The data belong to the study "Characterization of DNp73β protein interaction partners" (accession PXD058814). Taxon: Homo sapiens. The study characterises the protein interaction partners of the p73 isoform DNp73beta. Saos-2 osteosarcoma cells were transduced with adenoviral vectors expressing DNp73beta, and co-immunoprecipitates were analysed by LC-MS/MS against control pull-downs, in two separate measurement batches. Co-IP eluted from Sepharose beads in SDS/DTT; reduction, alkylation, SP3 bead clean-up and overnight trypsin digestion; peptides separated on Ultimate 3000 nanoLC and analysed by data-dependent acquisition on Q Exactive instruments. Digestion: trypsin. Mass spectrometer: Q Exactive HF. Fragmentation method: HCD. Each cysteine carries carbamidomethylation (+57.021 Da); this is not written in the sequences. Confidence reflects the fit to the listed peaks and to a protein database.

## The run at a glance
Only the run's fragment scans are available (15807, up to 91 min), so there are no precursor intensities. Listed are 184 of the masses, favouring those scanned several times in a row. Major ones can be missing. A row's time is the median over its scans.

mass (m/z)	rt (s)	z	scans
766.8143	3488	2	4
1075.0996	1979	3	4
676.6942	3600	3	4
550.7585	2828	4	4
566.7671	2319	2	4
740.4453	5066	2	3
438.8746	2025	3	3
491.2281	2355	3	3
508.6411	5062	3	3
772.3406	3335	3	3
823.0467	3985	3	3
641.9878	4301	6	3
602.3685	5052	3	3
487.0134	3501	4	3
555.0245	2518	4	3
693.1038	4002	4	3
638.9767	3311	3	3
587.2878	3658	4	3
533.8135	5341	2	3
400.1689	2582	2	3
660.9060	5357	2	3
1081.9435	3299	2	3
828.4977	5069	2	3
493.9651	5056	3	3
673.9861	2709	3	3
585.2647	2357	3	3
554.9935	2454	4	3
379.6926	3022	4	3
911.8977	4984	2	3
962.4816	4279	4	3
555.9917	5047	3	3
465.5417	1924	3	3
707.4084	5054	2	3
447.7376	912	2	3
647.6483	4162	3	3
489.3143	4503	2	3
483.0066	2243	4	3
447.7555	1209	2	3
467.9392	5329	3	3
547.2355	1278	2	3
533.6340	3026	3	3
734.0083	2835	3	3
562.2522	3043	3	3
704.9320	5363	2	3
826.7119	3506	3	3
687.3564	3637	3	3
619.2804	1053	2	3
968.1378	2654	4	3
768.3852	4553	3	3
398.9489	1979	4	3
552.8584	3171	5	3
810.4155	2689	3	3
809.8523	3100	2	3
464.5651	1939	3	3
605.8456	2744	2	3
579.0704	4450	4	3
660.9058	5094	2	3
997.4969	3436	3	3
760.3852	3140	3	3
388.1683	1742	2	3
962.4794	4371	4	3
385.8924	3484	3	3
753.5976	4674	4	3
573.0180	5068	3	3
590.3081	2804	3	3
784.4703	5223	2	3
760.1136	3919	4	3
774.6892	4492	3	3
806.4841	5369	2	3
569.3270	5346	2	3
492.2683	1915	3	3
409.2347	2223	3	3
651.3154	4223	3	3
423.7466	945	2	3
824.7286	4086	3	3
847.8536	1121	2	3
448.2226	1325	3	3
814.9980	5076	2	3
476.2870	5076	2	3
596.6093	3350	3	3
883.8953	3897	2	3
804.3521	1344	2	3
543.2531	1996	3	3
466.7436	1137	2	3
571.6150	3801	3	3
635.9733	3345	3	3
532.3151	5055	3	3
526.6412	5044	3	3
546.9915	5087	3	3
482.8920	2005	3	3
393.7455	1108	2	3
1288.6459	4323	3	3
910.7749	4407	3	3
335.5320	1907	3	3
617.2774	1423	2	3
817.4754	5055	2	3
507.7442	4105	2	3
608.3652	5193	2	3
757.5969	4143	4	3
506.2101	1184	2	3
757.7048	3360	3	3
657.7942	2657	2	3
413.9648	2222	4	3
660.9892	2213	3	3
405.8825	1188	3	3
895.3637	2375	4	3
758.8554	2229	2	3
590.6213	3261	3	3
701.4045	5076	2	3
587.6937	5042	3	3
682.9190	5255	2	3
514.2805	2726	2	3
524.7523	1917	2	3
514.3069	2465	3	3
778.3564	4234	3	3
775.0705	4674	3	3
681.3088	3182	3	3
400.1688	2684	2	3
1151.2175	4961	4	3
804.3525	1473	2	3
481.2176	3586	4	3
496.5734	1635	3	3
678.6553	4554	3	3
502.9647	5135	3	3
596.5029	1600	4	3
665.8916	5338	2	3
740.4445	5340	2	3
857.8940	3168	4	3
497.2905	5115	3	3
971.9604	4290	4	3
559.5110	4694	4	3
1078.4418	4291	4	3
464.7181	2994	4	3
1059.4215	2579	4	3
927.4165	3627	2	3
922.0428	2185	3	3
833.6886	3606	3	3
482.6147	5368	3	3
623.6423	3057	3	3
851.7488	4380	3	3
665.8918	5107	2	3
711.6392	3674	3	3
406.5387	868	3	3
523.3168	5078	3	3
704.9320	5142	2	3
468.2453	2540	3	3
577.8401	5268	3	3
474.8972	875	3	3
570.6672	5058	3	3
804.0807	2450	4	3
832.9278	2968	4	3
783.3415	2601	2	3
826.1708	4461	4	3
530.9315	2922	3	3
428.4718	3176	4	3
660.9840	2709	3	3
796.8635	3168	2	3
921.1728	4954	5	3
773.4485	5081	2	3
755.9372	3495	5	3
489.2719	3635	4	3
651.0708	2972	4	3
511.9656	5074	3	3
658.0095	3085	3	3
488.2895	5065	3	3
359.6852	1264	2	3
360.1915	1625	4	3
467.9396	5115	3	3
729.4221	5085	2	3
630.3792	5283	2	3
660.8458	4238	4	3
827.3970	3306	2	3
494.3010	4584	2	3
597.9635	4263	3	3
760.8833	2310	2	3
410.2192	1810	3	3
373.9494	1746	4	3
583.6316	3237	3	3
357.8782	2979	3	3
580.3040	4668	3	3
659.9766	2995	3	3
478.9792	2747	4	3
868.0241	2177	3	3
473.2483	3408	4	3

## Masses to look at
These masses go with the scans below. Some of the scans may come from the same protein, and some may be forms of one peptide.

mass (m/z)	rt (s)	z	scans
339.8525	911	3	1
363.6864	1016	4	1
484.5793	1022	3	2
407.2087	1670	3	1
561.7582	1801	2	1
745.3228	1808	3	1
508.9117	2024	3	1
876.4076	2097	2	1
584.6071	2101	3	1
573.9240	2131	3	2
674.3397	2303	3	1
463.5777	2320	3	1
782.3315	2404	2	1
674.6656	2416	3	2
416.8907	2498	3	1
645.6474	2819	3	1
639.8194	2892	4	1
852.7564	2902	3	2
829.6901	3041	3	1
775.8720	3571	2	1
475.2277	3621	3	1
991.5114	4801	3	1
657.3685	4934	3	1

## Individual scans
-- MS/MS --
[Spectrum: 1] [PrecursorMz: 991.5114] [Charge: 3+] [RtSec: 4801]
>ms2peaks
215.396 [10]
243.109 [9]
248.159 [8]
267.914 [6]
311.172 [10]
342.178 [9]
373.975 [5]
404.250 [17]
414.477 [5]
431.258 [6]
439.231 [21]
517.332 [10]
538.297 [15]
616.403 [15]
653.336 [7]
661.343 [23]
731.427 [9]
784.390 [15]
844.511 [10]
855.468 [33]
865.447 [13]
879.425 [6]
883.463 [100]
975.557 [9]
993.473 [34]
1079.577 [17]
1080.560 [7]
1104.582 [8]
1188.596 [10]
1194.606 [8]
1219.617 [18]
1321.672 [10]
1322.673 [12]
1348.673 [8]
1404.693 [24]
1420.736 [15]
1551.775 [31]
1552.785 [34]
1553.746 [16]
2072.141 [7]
Assignment: no confident match

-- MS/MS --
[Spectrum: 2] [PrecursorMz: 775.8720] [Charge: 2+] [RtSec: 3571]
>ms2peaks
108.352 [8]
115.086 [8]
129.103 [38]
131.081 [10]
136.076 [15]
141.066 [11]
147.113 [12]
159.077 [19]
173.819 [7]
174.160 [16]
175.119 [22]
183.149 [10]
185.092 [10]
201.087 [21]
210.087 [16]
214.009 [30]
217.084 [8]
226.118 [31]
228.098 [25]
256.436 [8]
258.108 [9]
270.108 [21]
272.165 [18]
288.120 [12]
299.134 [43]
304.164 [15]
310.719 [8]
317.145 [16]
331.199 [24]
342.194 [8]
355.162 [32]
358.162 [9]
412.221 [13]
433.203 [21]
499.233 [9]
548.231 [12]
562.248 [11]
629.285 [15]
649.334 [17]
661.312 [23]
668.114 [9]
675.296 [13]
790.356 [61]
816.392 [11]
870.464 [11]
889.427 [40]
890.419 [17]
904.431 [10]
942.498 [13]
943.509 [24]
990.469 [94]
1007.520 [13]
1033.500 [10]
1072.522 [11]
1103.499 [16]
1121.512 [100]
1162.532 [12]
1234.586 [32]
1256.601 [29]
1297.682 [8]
Assignment: GTSALMTVELDEER
Confidence: 99%
Explained peaks:
ion	m/z
y(1)	175.119
y(2)	304.164
y(3)	433.203
y(4)	548.231
y(5)	661.312
y(6)	790.356
y(7)	889.427
y(8)	990.469
y(9)	1121.512
y(10)	1234.586
b(2)	159.077
b(4)	317.145
b(9)	890.419
y(9)-H2O	1103.499
b(2)-H2O	141.066
b(3)-H2O	228.098
b(4)-H2O	299.134
b(5)-H2O	412.221
a(2)	131.081
internal-ELD	358.162

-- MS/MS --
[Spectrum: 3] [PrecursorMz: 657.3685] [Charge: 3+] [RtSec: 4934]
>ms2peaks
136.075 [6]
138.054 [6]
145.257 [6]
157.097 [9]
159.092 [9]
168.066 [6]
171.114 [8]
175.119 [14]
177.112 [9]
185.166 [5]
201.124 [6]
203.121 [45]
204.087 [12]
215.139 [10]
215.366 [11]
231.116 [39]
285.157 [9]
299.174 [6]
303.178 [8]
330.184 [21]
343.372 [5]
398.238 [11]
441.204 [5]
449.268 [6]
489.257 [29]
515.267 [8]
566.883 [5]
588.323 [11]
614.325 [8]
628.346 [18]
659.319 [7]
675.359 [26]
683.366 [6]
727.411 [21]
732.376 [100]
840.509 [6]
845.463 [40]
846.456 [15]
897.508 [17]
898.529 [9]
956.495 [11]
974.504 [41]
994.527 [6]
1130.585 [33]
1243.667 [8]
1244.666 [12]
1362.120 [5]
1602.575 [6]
Assignment: MVVIGAGVIGVELGSVWQR
Confidence: 99%
Explained peaks:
ion	m/z
y(1)	175.119
y(2)	303.178
y(3)	489.257
y(4)	588.323
y(5)	675.359
y(6)	732.376
y(7)	845.463
y(8)	974.504
y(10)	1130.585
y(11)	1243.667
b(2)	231.116
b(3)	330.184
b(7)	628.346
b(8)	727.411
b(9)	840.509
b(10)	897.508
y(8)-H2O	956.495
a(2)	203.121
internal-GV	157.097
internal-IG	171.114
internal-GAGV	285.157
immonium W	159.092
y(11) M+1	1244.666

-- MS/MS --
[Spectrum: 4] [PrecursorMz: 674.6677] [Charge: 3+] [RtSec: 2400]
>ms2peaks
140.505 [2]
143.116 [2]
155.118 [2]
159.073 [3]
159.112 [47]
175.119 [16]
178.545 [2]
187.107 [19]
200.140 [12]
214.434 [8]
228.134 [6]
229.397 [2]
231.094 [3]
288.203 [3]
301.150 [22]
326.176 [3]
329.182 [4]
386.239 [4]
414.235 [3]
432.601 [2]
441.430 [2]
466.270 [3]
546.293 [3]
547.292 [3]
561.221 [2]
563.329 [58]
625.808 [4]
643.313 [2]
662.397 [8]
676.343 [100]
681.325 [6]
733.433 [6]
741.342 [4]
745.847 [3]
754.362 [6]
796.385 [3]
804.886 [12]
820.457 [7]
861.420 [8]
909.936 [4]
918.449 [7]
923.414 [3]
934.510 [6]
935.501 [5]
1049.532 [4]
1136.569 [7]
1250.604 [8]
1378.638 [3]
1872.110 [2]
Assignment: SVNLTEQNSN(+0.98)NSAVPYKR
Confidence: 70%
Other candidates: SVNLTEQNSNN(+0.98)SAVPYKR (25%)
Explained peaks (top candidate):
ion	m/z
y(1)	175.119
y(3)	466.270
y(4)	563.329
y(5)	662.397
y(6)	733.433
y(7)	820.457
y(8)	934.510
y(9)	1049.532
y(10)	1136.569
y(11)	1250.604
y(11)²⁺	625.808
y(13)²⁺	754.362
y(14)²⁺	804.886
y(15)²⁺	861.420
y(16)²⁺	918.449
b(2)	187.107
b(3)	301.150
b(4)	414.235
y(12)-NH3²⁺	681.325
y(13)-NH3²⁺	745.847
y(16)-NH3²⁺	909.936
a(2)	159.112
a(4)	386.239
internal-NL-CO	200.140
internal-NL	228.134
internal-NLT	329.182

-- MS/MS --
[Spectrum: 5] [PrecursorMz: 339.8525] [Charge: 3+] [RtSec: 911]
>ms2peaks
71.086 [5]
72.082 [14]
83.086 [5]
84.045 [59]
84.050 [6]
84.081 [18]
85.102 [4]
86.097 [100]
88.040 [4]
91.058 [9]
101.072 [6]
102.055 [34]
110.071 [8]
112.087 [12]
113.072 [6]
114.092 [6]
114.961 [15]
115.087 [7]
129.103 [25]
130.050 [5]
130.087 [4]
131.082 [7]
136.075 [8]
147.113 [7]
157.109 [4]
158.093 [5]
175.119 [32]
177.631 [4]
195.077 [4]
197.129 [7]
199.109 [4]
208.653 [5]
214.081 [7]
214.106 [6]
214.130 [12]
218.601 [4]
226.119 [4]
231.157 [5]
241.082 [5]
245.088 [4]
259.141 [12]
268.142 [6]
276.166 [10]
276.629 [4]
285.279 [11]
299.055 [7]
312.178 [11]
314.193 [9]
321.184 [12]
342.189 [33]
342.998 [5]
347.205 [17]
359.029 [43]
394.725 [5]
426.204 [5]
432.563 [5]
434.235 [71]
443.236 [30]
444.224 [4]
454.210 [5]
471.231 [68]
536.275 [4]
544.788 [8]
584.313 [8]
Assignment: RGQELSATR
Confidence: 99%
Explained peaks:
ion	m/z
y(1)	175.119
y(2)	276.166
y(3)	347.205
y(4)	434.235
b(2)	214.130
b(3)	342.189
b(4)	471.231
b(5)	584.313
y(1)-H2O	157.109
y(1)-NH3	158.093
y(2)-NH3	259.141
b(4)-NH3	454.210
a(3)	314.193
a(4)	443.236
immonium E-H2O	84.045
immonium L/I	86.097
immonium Q	101.072
immonium E	102.055
immonium R-NH3	112.087

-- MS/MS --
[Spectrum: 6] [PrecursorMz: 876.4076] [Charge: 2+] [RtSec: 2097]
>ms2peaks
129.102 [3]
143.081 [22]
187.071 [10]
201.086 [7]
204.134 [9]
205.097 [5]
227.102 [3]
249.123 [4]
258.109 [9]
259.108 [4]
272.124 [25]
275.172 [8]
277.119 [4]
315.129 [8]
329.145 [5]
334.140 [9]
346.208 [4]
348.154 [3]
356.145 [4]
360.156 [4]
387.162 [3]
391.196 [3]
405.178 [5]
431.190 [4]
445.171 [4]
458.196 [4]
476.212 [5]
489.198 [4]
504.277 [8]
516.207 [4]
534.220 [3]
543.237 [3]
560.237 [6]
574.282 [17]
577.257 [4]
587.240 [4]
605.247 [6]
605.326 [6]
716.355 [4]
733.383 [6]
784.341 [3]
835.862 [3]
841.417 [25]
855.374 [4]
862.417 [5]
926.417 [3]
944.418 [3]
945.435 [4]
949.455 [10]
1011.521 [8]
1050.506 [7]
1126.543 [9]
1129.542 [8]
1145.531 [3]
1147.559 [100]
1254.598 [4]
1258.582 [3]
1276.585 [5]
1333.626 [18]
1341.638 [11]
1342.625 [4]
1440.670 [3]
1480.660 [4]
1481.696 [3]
Assignment: AAEFGEPTSEQTGTAAGK
Confidence: 99%
Explained peaks:
ion	m/z
y(2)	204.134
y(3)	275.172
y(4)	346.208
y(6)	504.277
y(7)	605.326
y(8)	733.383
y(9)	862.417
y(10)	949.455
y(11)	1050.506
y(12)	1147.559
y(12)²⁺	574.282
y(14)	1333.626
b(2)	143.081
b(3)	272.124
b(5)	476.212
y(1)-H2O	129.102
y(8)-NH3	716.355
y(12)-H2O	1129.542
y(13)-H2O	1258.582
b(6)-H2O	587.240
internal-GE	187.071
internal-AE	201.086
internal-FG	205.097
internal-EP	227.102
internal-EF-CO	249.123
internal-EQ	258.109
internal-EF-H2O	259.108
internal-EF	277.119
internal-EFG	334.140
internal-AEF	348.154
internal-AEFG	405.178
internal-FGEP	431.190
internal-PTSEQ	543.237

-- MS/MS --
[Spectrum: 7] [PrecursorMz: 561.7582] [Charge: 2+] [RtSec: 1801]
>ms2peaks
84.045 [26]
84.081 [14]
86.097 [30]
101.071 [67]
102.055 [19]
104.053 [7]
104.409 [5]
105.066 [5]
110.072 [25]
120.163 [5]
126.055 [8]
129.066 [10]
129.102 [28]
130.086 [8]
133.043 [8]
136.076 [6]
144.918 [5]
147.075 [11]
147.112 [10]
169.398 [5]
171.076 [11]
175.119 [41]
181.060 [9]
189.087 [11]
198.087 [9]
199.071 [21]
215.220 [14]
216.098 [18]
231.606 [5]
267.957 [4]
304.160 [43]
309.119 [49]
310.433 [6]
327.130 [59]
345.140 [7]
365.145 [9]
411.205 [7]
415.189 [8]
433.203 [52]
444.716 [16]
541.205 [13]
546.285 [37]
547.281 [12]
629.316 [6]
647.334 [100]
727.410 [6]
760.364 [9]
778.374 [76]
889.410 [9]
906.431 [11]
Assignment: ESQMTIEER
Confidence: 99%
Explained peaks:
ion	m/z
y(1)	175.119
y(2)	304.160
y(3)	433.203
y(4)	546.285
y(5)	647.334
y(6)	778.374
y(7)	906.431
b(3)	345.140
y(3)-H2O	415.189
y(6)-H2O	760.364
y(7)-NH3	889.410
y(7)-H2O²⁺	444.716
b(2)-H2O	199.071
b(3)-H2O	327.130
a(1)	102.055
a(2)	189.087
internal-SQ-H2O	198.087
internal-SQ	216.098
immonium E-H2O	84.045
immonium L/I	86.097
immonium Q	101.071
immonium M	104.053

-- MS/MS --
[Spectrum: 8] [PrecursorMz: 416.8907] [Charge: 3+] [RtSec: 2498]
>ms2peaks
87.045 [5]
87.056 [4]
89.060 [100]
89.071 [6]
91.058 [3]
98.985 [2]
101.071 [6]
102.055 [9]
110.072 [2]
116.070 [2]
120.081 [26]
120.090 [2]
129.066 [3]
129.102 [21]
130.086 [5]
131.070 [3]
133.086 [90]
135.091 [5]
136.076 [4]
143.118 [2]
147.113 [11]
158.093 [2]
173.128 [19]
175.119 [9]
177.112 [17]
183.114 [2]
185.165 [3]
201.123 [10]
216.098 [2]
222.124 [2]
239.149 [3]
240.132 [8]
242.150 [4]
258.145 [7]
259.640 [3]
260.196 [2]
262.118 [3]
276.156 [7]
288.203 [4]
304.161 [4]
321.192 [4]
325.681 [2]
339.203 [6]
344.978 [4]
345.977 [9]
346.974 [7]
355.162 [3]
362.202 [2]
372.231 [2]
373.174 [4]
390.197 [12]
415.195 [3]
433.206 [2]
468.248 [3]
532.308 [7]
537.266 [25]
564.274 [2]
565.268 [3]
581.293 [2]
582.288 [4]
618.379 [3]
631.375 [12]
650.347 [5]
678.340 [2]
Assignment: QKVENLFNEK
Confidence: 99%
Explained peaks:
ion	m/z
y(1)	147.113
y(2)	276.156
y(3)	390.197
y(4)	537.266
y(5)	650.347
y(5)²⁺	325.681
y(1)-H2O	129.102
y(1)-NH3	130.086
y(2)-H2O	258.145
y(3)-NH3	373.174
b(2)-H2O	239.149
b(2)-NH3	240.132
b(2)-H2O²⁺	120.081
b(3)-NH3	339.203
b(4)-NH3	468.248
b(5)-NH3	582.288
a(1)	101.071
immonium N	87.056
immonium E	102.055

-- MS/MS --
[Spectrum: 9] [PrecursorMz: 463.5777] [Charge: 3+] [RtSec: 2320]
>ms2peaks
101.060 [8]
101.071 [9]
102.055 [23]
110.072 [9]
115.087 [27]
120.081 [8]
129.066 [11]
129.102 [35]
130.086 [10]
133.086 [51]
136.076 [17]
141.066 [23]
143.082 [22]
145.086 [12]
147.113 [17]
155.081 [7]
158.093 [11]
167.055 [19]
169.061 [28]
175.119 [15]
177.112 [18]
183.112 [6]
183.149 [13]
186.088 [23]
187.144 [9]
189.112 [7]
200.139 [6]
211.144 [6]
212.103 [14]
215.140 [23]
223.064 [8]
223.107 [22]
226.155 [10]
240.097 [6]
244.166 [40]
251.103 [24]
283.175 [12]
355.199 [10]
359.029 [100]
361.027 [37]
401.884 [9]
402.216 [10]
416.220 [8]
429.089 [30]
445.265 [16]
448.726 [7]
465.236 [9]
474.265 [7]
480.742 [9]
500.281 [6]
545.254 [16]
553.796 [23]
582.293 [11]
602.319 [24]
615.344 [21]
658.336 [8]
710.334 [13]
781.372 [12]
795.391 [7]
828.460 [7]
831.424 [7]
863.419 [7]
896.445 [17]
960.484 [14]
Assignment: ANPPITHLGDEPK
Confidence: 99%
Explained peaks:
ion	m/z
y(1)	147.113
y(2)	244.166
y(5)	545.254
y(6)	658.336
y(7)	795.391
y(8)	896.445
y(8)²⁺	448.726
y(10)²⁺	553.796
y(11)²⁺	602.319
y(11)³⁺	401.884
b(2)	186.088
y(1)-H2O	129.102
y(1)-NH3	130.086
y(2)-H2O	226.155
y(3)-H2O	355.199
b(2)-NH3	169.061
a(2)	158.093
immonium E	102.055
immonium H	110.072
y(11)³⁺ M+1	402.216

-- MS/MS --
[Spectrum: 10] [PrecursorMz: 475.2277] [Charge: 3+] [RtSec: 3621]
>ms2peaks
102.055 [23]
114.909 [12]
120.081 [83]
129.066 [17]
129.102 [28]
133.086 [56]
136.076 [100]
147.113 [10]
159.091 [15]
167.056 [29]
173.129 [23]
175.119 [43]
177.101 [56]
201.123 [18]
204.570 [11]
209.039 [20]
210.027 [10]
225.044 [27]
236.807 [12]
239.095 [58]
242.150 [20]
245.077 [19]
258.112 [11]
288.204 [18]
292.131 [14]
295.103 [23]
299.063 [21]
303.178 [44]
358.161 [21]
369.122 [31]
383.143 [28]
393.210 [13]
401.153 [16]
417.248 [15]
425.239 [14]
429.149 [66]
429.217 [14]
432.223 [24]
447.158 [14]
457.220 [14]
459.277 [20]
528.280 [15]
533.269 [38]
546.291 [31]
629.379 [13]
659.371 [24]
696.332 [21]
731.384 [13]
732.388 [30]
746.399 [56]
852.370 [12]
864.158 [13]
Assignment: EDLLQEYTEQR
Confidence: 99%
Explained peaks:
ion	m/z
y(1)	175.119
y(2)	303.178
y(3)	432.223
y(4)	533.269
y(5)	696.332
b(2)	245.077
b(3)	358.161
a(1)	102.055
immonium Y	136.076
Further peaks fit a co-eluting peptide: GFSLEELR (2+, m/z 475.75): y(2) 288.204, b(3) 292.131, y(3) 417.248, y(4) 546.291, y(5) 659.371

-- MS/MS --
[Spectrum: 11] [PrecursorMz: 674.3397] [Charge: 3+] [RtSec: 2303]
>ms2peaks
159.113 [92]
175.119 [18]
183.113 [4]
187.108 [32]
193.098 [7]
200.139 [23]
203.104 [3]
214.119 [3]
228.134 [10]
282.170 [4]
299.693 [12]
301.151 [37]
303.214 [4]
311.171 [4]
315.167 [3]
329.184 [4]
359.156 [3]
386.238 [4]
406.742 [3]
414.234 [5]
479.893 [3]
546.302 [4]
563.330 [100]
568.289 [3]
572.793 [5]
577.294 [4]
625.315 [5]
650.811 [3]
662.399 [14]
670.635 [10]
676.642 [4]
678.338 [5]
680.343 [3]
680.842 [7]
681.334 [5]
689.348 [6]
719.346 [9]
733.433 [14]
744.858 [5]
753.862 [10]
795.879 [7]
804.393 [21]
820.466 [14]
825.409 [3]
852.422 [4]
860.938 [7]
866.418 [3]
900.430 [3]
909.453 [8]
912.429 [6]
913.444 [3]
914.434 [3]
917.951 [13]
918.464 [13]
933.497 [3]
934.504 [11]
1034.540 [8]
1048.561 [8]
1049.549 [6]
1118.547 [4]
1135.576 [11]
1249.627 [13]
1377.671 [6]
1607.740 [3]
Assignment: SVNLTEQNSNNSAVPYKR
Confidence: 99%
Explained peaks:
ion	m/z
y(1)	175.119
y(2)	303.214
y(4)	563.330
y(4)²⁺	282.170
y(5)	662.399
y(6)	733.433
y(7)	820.466
y(8)	934.504
y(9)	1048.561
y(10)	1135.576
y(10)²⁺	568.289
y(11)	1249.627
y(11)²⁺	625.315
y(12)	1377.671
y(12)²⁺	689.348
y(13)²⁺	753.862
y(14)²⁺	804.393
y(15)²⁺	860.938
y(16)²⁺	917.951
b(2)	187.108
b(3)	301.151
b(4)	414.234
y(4)-NH3	546.302
y(10)-NH3	1118.547
y(12)-H2O²⁺	680.343
y(12)-NH3²⁺	680.842
y(13)-H2O²⁺	744.858
y(14)-NH3²⁺	795.879
y(15)-NH3²⁺	852.422
y(16)-NH3²⁺	909.453
a(2)	159.113
a(4)	386.238
internal-NL-CO	200.139
internal-VN	214.119
internal-NL	228.134
internal-NLT-H2O	311.171
internal-NLT	329.184
internal-TEQ	359.156

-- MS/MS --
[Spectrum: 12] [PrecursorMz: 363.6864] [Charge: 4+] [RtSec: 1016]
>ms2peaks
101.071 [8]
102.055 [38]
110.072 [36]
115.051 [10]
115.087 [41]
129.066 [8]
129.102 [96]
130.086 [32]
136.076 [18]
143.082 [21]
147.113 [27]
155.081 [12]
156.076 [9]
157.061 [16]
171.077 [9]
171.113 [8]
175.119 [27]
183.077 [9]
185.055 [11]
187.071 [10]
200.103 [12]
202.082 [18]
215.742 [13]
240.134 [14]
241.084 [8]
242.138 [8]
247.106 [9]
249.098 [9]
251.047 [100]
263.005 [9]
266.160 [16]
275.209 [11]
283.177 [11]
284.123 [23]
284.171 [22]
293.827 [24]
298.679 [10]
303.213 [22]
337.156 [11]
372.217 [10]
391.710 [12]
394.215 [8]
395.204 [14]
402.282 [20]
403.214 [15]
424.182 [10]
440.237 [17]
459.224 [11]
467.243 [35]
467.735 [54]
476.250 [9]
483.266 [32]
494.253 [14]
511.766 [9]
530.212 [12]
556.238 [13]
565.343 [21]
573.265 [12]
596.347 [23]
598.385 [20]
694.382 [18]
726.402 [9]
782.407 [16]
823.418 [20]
Assignment: SNEKNPGELAQHK
Confidence: 99%
Explained peaks:
ion	m/z
y(1)	147.113
y(2)	284.171
y(4)	483.266
y(4)²⁺	242.138
y(5)	596.347
y(5)²⁺	298.679
y(7)	782.407
y(7)²⁺	391.710
y(8)²⁺	440.237
y(8)³⁺	293.827
b(2)	202.082
b(4)	459.224
b(5)	573.265
y(1)-H2O	129.102
y(1)-NH3	130.086
y(2)-H2O	266.160
y(3)-NH3	395.204
b(2)-NH3	185.055
b(5)-NH3	556.238
internal-PGE	284.123
immonium Q	101.071
immonium E	102.055
immonium H	110.072

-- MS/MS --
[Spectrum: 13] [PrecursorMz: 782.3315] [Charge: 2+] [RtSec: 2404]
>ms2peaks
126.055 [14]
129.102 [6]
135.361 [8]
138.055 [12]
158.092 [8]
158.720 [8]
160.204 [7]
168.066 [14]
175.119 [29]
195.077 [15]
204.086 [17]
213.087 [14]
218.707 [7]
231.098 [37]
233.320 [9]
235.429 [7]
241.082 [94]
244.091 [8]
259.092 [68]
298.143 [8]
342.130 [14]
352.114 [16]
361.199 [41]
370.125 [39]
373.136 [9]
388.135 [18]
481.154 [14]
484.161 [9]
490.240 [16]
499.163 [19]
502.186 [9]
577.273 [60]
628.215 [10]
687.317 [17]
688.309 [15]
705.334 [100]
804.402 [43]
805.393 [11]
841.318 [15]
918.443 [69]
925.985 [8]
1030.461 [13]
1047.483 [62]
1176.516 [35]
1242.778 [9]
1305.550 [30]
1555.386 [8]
Assignment: EEEEENVQSEWR
Confidence: 99%
Explained peaks:
ion	m/z
y(1)	175.119
y(2)	361.199
y(3)	490.240
y(4)	577.273
y(5)	705.334
y(6)	804.402
y(7)	918.443
y(8)	1047.483
y(9)	1176.516
b(2)	259.092
b(3)	388.135
y(1)-NH3	158.092
y(5)-H2O	687.317
y(5)-NH3	688.309
y(8)-NH3	1030.461
b(2)-H2O	241.082
b(3)-H2O	370.125
b(4)-H2O	499.163
b(5)-H2O	628.215
b(7)-H2O	841.318
a(2)	231.098
internal-EN	244.091
internal-EEN	373.136

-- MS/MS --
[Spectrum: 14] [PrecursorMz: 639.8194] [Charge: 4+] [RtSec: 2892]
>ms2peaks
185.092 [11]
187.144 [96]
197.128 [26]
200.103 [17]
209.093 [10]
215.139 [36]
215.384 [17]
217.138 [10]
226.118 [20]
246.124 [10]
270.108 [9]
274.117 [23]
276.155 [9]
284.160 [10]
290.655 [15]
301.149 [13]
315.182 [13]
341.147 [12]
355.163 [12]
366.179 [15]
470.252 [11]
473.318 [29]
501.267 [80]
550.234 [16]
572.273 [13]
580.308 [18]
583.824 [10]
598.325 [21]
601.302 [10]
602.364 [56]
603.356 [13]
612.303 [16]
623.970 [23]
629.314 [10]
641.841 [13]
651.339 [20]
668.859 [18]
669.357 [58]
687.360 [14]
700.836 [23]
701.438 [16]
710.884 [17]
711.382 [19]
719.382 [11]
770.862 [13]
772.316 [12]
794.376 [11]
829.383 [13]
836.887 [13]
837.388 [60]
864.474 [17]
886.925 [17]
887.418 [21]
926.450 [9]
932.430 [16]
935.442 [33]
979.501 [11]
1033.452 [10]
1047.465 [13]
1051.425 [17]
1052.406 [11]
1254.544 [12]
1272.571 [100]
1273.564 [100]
Assignment: TIAQTTAPVSWKPQDSSEQPQEK
Confidence: 99%
Explained peaks:
ion	m/z
y(2)	276.155
y(4)	501.267
y(8)	932.430
y(9)	1047.465
y(11)	1272.571
y(12)²⁺	700.836
y(14)²⁺	837.388
y(15)²⁺	886.925
y(16)²⁺	935.442
y(16)³⁺	623.970
b(2)	215.139
b(7)	687.360
y(5)-NH3	612.303
y(11)-H2O	1254.544
y(16)-H2O²⁺	926.450
b(2)-H2O	197.128
b(6)-H2O	598.325
b(7)-H2O	669.357
a(2)	187.144
internal-AQ	200.103
internal-PQ	226.118
internal-SW-CO	246.124
internal-SW	274.117
internal-PVS	284.160
internal-AQT	301.149
internal-WK	315.182
internal-PQD	341.147
internal-EQP	355.163
y(15)²⁺ M+1	887.418
y(11) M+1	1273.564

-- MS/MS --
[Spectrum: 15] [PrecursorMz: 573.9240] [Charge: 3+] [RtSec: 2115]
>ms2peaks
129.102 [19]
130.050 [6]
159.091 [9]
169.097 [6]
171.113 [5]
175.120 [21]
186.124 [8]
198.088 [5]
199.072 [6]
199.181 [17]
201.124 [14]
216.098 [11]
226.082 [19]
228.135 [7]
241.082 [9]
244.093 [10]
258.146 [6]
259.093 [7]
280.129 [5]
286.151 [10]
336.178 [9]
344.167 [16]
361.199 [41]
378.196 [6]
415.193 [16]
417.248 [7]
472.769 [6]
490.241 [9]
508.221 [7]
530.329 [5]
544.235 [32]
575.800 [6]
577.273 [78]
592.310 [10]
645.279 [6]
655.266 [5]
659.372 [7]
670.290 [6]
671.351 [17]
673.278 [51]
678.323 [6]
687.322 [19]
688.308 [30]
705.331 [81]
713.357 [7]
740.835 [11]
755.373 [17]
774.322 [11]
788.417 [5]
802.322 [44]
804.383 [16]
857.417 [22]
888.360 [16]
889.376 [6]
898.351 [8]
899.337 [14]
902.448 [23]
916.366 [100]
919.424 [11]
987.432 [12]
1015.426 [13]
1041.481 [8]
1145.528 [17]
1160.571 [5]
Relative to scan 13, this peptide measures about 156.10 Da heavier. The peaks in common include that scan's y(1), y(2), y(3), y(4) and y(5). Shifted by that mass: scan 13's b(2) to 415.193 (b(3) here), b(3) to 544.235 (b(4) here).
Assignment: REEEEENVQSEWR
Confidence: 99%
Explained peaks:
ion	m/z
y(1)	175.120
y(2)	361.199
y(3)	490.241
y(4)	577.273
y(5)	705.331
b(2)	286.151
b(3)	415.193
b(4)	544.235
b(5)	673.278
b(6)	802.322
b(7)	916.366
b(8)	1015.426
b(8)²⁺	508.221
y(5)-H2O	687.322
y(5)-NH3	688.308
b(5)-H2O	655.266
b(7)-H2O	898.351
b(7)-NH3	899.337
a(5)	645.279
a(6)	774.322
a(8)	987.432
internal-QS-H2O	198.088
internal-QS	216.098
internal-EN-H2O	226.082
internal-VQ	228.135
internal-EE-H2O	241.082
internal-EN	244.093
internal-EE	259.093
immonium W	159.091

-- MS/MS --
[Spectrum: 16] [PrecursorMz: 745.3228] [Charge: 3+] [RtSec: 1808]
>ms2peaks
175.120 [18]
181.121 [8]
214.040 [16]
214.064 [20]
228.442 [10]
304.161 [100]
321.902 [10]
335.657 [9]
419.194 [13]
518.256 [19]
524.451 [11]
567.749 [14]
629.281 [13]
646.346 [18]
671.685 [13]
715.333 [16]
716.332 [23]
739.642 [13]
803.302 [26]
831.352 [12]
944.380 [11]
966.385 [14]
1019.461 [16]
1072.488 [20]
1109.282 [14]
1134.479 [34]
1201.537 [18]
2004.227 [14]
Assignment: CTSHSETPTVDDEEKVDER
Confidence: 90%
Explained peaks:
ion	m/z
y(1)	175.120
y(2)	304.161
y(3)	419.194
y(4)	518.256
y(5)	646.346
y(8)	1019.461
y(9)	1134.479
y(9)²⁺	567.749
y(12)²⁺	716.332
y(16)³⁺	629.281
b(7)	803.302
precursor-NH3³⁺	739.642

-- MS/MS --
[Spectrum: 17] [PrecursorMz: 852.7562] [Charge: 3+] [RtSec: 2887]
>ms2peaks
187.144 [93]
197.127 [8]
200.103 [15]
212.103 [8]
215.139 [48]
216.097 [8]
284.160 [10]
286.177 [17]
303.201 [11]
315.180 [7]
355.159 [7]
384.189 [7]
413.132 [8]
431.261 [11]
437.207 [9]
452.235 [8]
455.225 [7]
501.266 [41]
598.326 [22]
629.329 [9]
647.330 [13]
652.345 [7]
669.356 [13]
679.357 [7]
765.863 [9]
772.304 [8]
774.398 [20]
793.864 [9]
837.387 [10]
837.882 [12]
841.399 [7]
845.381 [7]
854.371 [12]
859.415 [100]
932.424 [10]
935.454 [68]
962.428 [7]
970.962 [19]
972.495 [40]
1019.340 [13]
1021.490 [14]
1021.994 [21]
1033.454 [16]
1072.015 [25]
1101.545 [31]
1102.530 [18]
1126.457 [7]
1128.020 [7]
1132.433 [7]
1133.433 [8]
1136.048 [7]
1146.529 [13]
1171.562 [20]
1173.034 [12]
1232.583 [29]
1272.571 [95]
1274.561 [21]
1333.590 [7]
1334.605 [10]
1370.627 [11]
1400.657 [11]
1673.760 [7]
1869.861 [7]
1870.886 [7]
The same neutral mass as scan 14, at another charge and at about the same time. Recurring here: that scan's b(2), y(4), y(8), y(11), y(14)²⁺ and y(16)²⁺.
Assignment: TIAQTTAPVSWKPQDSSEQPQEK
Confidence: 99%
Explained peaks:
ion	m/z
y(4)	501.266
y(5)	629.329
y(8)	932.424
y(11)	1272.571
y(12)	1400.657
y(13)²⁺	793.864
y(14)	1673.760
y(14)²⁺	837.387
y(16)	1869.861
y(16)²⁺	935.454
y(17)²⁺	970.962
y(18)²⁺	1021.490
y(19)²⁺	1072.015
y(20)²⁺	1136.048
y(21)²⁺	1171.562
b(2)	215.139
b(3)	286.177
b(2)-H2O	197.127
b(6)-H2O	598.326
b(7)-H2O	669.356
a(2)	187.144
internal-AQ	200.103
internal-PVS	284.160
internal-WK	315.180
internal-EQP	355.159
y(14)²⁺ M+1	837.882
y(18)²⁺ M+1	1021.994

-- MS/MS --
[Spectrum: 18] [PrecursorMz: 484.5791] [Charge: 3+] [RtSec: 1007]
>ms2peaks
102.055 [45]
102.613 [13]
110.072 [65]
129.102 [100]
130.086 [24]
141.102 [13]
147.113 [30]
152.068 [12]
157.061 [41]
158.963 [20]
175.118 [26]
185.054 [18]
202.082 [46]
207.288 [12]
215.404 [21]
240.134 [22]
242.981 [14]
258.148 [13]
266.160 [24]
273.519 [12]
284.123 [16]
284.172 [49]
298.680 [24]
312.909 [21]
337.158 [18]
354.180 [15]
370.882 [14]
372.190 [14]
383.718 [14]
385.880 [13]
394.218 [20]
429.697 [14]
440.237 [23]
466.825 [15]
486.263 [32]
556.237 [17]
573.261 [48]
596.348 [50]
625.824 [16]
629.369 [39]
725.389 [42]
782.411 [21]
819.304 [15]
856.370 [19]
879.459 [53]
The same neutral mass as scan 12, in a different charge state and at about the same time. The peaks in common include that scan's b(2), b(5), y(1), y(2), y(5), y(5)²⁺, y(7) and y(8)²⁺.
Assignment: SNEKNPGELAQHK
Confidence: 99%
Explained peaks:
ion	m/z
y(1)	147.113
y(2)	284.172
y(5)	596.348
y(5)²⁺	298.680
y(6)	725.389
y(7)	782.411
y(8)	879.459
y(8)²⁺	440.237
y(11)²⁺	625.824
b(2)	202.082
b(5)	573.261
b(8)	856.370
y(1)-H2O	129.102
y(1)-NH3	130.086
y(2)-H2O	266.160
y(3)-H2O	394.218
b(2)-NH3	185.054
b(5)-NH3	556.237
internal-PGE	284.123
internal-AQH	337.158
immonium E	102.055
immonium H	110.072

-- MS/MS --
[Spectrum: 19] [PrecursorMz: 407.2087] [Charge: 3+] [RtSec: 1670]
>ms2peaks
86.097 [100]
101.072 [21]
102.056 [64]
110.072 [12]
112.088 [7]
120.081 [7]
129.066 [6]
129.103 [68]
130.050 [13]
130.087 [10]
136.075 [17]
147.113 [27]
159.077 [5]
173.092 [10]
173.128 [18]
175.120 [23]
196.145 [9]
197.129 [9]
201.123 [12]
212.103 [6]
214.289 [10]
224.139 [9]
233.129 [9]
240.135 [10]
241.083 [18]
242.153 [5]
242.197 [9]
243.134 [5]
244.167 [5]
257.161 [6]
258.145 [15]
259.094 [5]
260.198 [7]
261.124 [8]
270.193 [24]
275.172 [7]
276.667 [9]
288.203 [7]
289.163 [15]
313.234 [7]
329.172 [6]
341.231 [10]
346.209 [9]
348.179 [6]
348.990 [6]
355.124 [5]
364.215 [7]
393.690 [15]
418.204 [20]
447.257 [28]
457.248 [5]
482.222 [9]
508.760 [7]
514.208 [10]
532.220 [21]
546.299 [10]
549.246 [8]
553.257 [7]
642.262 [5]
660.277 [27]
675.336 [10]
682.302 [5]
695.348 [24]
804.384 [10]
Assignment: ERMDQITAQK
Confidence: 99%
Explained peaks:
ion	m/z
y(1)	147.113
y(2)	275.172
y(3)	346.209
y(4)	447.257
b(4)	532.220
b(5)	660.277
y(1)-H2O	129.103
y(1)-NH3	130.087
y(2)-H2O	257.161
y(2)-NH3	258.145
b(4)-H2O	514.208
b(5)-H2O	642.262
a(1)	102.056
immonium L/I	86.097
immonium Q	101.072
immonium R-NH3	112.088

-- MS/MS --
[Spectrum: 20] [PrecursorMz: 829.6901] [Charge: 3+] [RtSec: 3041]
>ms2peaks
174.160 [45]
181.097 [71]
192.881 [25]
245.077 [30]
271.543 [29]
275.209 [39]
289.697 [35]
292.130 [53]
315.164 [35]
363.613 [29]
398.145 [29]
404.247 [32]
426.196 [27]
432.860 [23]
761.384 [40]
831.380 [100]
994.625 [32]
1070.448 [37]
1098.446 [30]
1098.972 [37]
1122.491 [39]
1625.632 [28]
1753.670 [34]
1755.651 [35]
Assignment: not identified

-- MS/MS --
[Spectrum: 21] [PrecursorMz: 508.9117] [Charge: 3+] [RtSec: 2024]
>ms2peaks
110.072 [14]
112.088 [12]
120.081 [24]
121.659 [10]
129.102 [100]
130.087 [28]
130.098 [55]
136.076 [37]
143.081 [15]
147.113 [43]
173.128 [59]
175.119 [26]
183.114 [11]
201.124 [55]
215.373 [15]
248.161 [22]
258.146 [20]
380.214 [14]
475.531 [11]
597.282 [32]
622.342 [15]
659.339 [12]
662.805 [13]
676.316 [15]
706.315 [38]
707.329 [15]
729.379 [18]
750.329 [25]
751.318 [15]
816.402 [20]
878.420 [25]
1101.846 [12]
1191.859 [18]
Assignment: LSMSEVKDDNSATK
Confidence: 99%
Explained peaks:
ion	m/z
y(1)	147.113
y(2)	248.161
y(7)	750.329
y(8)	878.420
y(11)²⁺	597.282
y(12)²⁺	662.805
y(13)²⁺	706.315
b(2)	201.124
y(1)-H2O	129.102
y(1)-NH3	130.087
b(2)-H2O	183.114
a(2)	173.128

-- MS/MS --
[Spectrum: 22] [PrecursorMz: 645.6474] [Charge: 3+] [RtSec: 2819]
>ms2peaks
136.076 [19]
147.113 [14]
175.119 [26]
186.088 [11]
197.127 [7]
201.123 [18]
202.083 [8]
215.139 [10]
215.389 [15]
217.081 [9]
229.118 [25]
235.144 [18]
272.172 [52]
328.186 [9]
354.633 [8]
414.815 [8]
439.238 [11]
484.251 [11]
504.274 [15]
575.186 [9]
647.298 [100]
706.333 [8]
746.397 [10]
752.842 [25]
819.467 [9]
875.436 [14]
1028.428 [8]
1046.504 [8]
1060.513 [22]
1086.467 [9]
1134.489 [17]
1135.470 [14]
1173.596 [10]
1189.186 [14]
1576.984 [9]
Assignment: SNSSSEAVLGQEELSAQAK
Confidence: 90%
Explained peaks:
ion	m/z
y(1)	147.113
y(5)	504.274
y(7)	746.397
y(8)	875.436
y(10)	1060.513
y(11)	1173.596
b(2)	202.083
y(2)-NH3	201.123
b(6)-NH3	575.186

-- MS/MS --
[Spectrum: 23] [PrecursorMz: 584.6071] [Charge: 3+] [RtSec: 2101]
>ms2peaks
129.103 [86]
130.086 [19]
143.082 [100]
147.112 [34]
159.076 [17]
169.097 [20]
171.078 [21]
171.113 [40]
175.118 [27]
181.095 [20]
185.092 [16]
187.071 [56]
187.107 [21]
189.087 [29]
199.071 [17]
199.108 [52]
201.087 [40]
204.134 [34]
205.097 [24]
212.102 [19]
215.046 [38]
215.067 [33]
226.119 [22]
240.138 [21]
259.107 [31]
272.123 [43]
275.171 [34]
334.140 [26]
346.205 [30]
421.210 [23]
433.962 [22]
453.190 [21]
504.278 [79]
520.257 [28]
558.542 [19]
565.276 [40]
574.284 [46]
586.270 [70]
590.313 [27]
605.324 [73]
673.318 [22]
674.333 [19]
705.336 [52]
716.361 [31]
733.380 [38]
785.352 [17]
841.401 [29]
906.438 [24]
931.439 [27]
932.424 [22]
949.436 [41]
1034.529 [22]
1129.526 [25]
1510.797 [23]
The same neutral mass as scan 6, in a different charge state and at about the same time. Shared peaks include scan 6's b(3), y(2), y(3), y(4), y(6), y(7), y(8) and y(12)²⁺.
Assignment: AAEFGEPTSEQTGTAAGK
Confidence: 99%
Explained peaks:
ion	m/z
y(1)	147.112
y(2)	204.134
y(3)	275.171
y(4)	346.205
y(6)	504.278
y(7)	605.324
y(8)	733.380
y(12)²⁺	574.284
b(2)	143.082
b(3)	272.123
y(1)-H2O	129.103
y(1)-NH3	130.086
y(2)-NH3	187.107
y(8)-NH3	716.361
y(10)-H2O	931.439
y(10)-NH3	932.424
y(12)-H2O²⁺	565.276
b(8)-H2O	785.352
internal-EFG	334.140

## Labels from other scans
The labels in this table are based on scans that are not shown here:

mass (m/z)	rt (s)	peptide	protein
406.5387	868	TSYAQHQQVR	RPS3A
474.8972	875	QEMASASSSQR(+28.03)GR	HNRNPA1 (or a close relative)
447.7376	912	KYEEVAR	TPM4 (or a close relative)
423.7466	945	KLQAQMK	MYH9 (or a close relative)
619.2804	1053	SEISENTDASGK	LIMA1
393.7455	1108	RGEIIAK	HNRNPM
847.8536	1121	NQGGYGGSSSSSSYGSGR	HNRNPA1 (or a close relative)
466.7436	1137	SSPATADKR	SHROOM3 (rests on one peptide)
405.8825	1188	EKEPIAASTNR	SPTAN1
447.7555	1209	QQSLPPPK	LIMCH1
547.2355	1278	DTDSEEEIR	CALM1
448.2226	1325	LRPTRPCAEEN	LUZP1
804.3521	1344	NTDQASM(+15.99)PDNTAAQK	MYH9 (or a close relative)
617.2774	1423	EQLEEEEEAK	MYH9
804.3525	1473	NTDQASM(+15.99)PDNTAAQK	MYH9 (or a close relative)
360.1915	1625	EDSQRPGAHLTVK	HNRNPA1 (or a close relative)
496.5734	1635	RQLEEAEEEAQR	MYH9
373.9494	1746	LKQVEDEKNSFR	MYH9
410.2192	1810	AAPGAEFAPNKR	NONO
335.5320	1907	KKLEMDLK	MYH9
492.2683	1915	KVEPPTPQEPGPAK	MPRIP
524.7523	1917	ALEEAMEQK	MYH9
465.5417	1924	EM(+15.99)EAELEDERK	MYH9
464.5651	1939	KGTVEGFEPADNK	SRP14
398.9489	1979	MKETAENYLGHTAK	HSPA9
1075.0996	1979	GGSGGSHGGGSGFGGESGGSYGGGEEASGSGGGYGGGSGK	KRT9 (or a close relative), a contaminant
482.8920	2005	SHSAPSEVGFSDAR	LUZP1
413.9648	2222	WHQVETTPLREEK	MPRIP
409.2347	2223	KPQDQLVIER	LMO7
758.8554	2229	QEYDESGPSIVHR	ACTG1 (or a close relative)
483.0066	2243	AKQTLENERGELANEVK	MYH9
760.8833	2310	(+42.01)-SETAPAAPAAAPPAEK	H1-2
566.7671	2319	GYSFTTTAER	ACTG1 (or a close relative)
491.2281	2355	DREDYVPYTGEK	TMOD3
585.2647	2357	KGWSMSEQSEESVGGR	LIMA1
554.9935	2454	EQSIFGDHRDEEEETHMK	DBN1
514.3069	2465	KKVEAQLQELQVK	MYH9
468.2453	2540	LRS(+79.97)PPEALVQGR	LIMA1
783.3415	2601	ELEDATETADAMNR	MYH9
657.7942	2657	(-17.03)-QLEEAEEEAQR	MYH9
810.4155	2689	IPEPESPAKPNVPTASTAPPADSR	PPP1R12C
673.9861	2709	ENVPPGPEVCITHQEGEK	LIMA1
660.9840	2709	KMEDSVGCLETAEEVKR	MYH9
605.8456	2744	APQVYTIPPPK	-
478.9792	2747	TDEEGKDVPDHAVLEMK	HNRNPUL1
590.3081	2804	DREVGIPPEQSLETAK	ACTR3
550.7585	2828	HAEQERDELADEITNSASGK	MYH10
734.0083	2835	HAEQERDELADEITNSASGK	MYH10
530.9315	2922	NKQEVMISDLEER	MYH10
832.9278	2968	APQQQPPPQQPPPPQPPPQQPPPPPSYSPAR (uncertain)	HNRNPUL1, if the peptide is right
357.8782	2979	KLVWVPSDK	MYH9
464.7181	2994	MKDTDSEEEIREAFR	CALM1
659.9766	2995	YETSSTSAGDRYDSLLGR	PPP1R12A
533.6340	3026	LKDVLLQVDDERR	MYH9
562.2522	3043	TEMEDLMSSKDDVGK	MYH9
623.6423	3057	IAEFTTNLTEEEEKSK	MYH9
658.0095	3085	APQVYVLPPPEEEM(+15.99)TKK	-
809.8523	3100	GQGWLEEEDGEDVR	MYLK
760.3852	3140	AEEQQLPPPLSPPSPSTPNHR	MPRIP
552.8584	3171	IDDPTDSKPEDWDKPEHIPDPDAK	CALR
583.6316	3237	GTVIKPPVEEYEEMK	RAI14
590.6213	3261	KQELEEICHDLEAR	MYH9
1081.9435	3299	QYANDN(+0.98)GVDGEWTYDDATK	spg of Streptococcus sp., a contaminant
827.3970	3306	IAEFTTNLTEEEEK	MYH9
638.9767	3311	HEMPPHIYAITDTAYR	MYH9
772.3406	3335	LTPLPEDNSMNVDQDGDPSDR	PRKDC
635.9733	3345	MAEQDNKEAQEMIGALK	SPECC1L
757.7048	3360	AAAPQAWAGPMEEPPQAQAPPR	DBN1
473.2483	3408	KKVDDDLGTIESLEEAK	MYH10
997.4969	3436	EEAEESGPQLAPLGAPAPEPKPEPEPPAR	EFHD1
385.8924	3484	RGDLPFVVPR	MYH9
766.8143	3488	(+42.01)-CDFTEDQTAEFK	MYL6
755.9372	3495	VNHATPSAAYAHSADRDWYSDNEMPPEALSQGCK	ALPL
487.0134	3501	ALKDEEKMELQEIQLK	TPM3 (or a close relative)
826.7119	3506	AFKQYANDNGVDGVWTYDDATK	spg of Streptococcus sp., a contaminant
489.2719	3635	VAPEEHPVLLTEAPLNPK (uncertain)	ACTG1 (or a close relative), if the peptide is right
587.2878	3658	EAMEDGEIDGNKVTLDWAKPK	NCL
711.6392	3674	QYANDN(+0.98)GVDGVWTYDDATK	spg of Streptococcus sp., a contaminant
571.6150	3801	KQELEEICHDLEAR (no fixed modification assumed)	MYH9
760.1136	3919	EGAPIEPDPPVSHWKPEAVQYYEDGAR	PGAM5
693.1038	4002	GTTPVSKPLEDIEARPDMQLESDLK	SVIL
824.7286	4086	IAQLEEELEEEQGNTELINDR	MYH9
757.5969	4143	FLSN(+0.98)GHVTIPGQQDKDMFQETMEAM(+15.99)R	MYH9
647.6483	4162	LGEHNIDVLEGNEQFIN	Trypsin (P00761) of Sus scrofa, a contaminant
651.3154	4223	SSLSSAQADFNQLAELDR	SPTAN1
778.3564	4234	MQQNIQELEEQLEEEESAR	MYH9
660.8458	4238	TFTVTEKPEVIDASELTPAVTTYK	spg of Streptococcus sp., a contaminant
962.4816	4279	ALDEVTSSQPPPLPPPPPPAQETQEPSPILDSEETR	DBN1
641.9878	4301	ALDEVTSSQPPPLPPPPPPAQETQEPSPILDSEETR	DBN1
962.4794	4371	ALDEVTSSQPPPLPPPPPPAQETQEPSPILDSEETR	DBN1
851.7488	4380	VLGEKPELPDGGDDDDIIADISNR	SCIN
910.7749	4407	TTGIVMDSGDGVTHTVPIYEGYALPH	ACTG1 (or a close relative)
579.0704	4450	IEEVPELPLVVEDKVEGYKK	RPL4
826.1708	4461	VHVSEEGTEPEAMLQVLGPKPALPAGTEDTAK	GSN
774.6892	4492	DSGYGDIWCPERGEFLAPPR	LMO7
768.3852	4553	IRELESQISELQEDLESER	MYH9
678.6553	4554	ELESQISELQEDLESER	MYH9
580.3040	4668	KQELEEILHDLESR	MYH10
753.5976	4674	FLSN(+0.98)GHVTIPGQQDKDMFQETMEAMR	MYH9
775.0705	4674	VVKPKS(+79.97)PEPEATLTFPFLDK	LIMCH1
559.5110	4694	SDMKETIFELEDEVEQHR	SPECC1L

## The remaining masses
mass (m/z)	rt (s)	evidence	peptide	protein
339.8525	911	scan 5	RGQELSATR	SVIL
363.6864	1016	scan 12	SNEKNPGELAQHK	SVIL
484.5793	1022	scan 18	SNEKNPGELAQHK	SVIL
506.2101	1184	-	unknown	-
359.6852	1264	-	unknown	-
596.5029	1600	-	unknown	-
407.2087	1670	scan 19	ERMDQITAQK	SYNPO2
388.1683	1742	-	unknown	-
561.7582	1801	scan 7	ESQMTIEER	SVIL
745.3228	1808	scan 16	CTSHSETPTVDDEEKVDER	SVIL
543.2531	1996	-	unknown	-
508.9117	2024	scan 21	LSMSEVKDDNSATK	DLG5
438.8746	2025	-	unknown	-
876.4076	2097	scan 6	AAEFGEPTSEQTGTAAGK	SVIL
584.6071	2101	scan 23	AAEFGEPTSEQTGTAAGK	SVIL
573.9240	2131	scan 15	REEEEENVQSEWR	SVIL
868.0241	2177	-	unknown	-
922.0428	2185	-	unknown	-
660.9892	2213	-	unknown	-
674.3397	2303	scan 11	SVNLTEQNSNNSAVPYKR	SVIL
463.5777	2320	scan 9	ANPPITHLGDEPK	SVIL
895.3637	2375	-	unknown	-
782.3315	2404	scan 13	EEEEENVQSEWR	SVIL
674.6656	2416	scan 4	SVNLTEQNSN(+0.98)NSAVPYKR (site uncertain)	SVIL
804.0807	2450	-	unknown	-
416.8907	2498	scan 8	QKVENLFNEK	GTF2I
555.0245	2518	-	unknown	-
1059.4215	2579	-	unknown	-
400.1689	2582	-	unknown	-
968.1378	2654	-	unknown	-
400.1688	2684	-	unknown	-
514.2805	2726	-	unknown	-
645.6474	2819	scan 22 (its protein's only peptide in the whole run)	SNSSSEAVLGQEELSAQAK	RAB11FIP5 (rests on one peptide)
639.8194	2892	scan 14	TIAQTTAPVSWKPQDSSEQPQEK	SVIL
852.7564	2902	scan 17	TIAQTTAPVSWKPQDSSEQPQEK	SVIL
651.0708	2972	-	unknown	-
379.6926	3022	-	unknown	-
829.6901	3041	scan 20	unknown	-
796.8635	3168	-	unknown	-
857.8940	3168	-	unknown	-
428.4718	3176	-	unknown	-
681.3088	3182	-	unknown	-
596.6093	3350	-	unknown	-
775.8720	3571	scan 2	GTSALMTVELDEER	SVIL
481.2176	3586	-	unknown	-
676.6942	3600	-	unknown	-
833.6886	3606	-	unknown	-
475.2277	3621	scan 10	EDLLQEYTEQR	SVIL
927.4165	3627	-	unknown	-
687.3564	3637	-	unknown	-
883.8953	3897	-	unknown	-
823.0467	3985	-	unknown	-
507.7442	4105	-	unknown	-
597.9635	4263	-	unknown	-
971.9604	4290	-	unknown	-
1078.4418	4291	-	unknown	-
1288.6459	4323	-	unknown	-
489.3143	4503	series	probably an ethoxylated polymer, in a series with steps of C2H4O	-
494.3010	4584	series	probably an ethoxylated polymer, in a series with steps of C2H4O	-
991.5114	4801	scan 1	unknown	-
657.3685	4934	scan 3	MVVIGAGVIGVELGSVWQR	DLD
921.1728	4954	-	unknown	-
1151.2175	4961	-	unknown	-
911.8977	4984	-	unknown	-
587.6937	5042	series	probably an ethoxylated polymer, in a series with steps of C2H4O	-
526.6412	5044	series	probably an ethoxylated polymer, in a series with steps of C2H4O	-
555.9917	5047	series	probably an ethoxylated polymer, in a series with steps of C2H4O	-
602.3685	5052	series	probably an ethoxylated polymer, in a series with steps of C2H4O	-
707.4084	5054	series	probably an ethoxylated polymer, in a series with steps of C2H4O	-
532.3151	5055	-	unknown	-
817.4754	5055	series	probably an ethoxylated polymer, in a series with steps of C2H4O	-
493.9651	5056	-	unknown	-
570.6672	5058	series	probably an ethoxylated polymer, in a series with steps of C2H4O	-
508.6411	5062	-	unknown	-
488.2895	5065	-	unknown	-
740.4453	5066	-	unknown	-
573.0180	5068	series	probably an ethoxylated polymer, in a series with steps of C2H4O	-
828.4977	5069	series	probably an ethoxylated polymer, in a series with steps of C2H4O	-
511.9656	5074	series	probably an ethoxylated polymer, in a series with steps of C2H4O	-
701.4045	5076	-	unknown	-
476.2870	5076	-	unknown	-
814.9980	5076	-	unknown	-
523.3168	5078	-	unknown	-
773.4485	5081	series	probably an ethoxylated polymer, in a series with steps of C2H4O	-
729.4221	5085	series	probably an ethoxylated polymer, in a series with steps of C2H4O	-
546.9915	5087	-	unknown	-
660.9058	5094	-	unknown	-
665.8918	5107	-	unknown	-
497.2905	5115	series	probably an ethoxylated polymer, in a series with steps of C2H4O	-
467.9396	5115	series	probably an ethoxylated polymer, in a series with steps of C2H4O	-
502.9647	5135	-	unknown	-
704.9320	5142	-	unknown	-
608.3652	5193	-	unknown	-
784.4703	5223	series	probably an ethoxylated polymer, in a series with steps of C2H4O	-
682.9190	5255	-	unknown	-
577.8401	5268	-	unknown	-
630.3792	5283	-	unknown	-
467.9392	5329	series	probably an ethoxylated polymer, in a series with steps of C2H4O	-
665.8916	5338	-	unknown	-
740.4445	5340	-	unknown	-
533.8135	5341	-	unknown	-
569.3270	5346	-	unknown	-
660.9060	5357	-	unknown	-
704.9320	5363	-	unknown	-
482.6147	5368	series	probably an ethoxylated polymer, in a series with steps of C2H4O	-
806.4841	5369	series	probably an ethoxylated polymer, in a series with steps of C2H4O	-

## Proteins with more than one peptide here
- Scans 2, 4, 5, 6, 7, 9, 10, 11, 12, 13, 14, 15, 16, 17, 18 and 23: 12 peptides of Supervillin (SVIL, O95425). These scans cover residues 207-215, 671-689, 1004-1016, 1055-1095, 1179-1187, 1372-1382, 1425-1442, 1688-1700, 1827-1840 and 1870-1882 of its 2214 residues.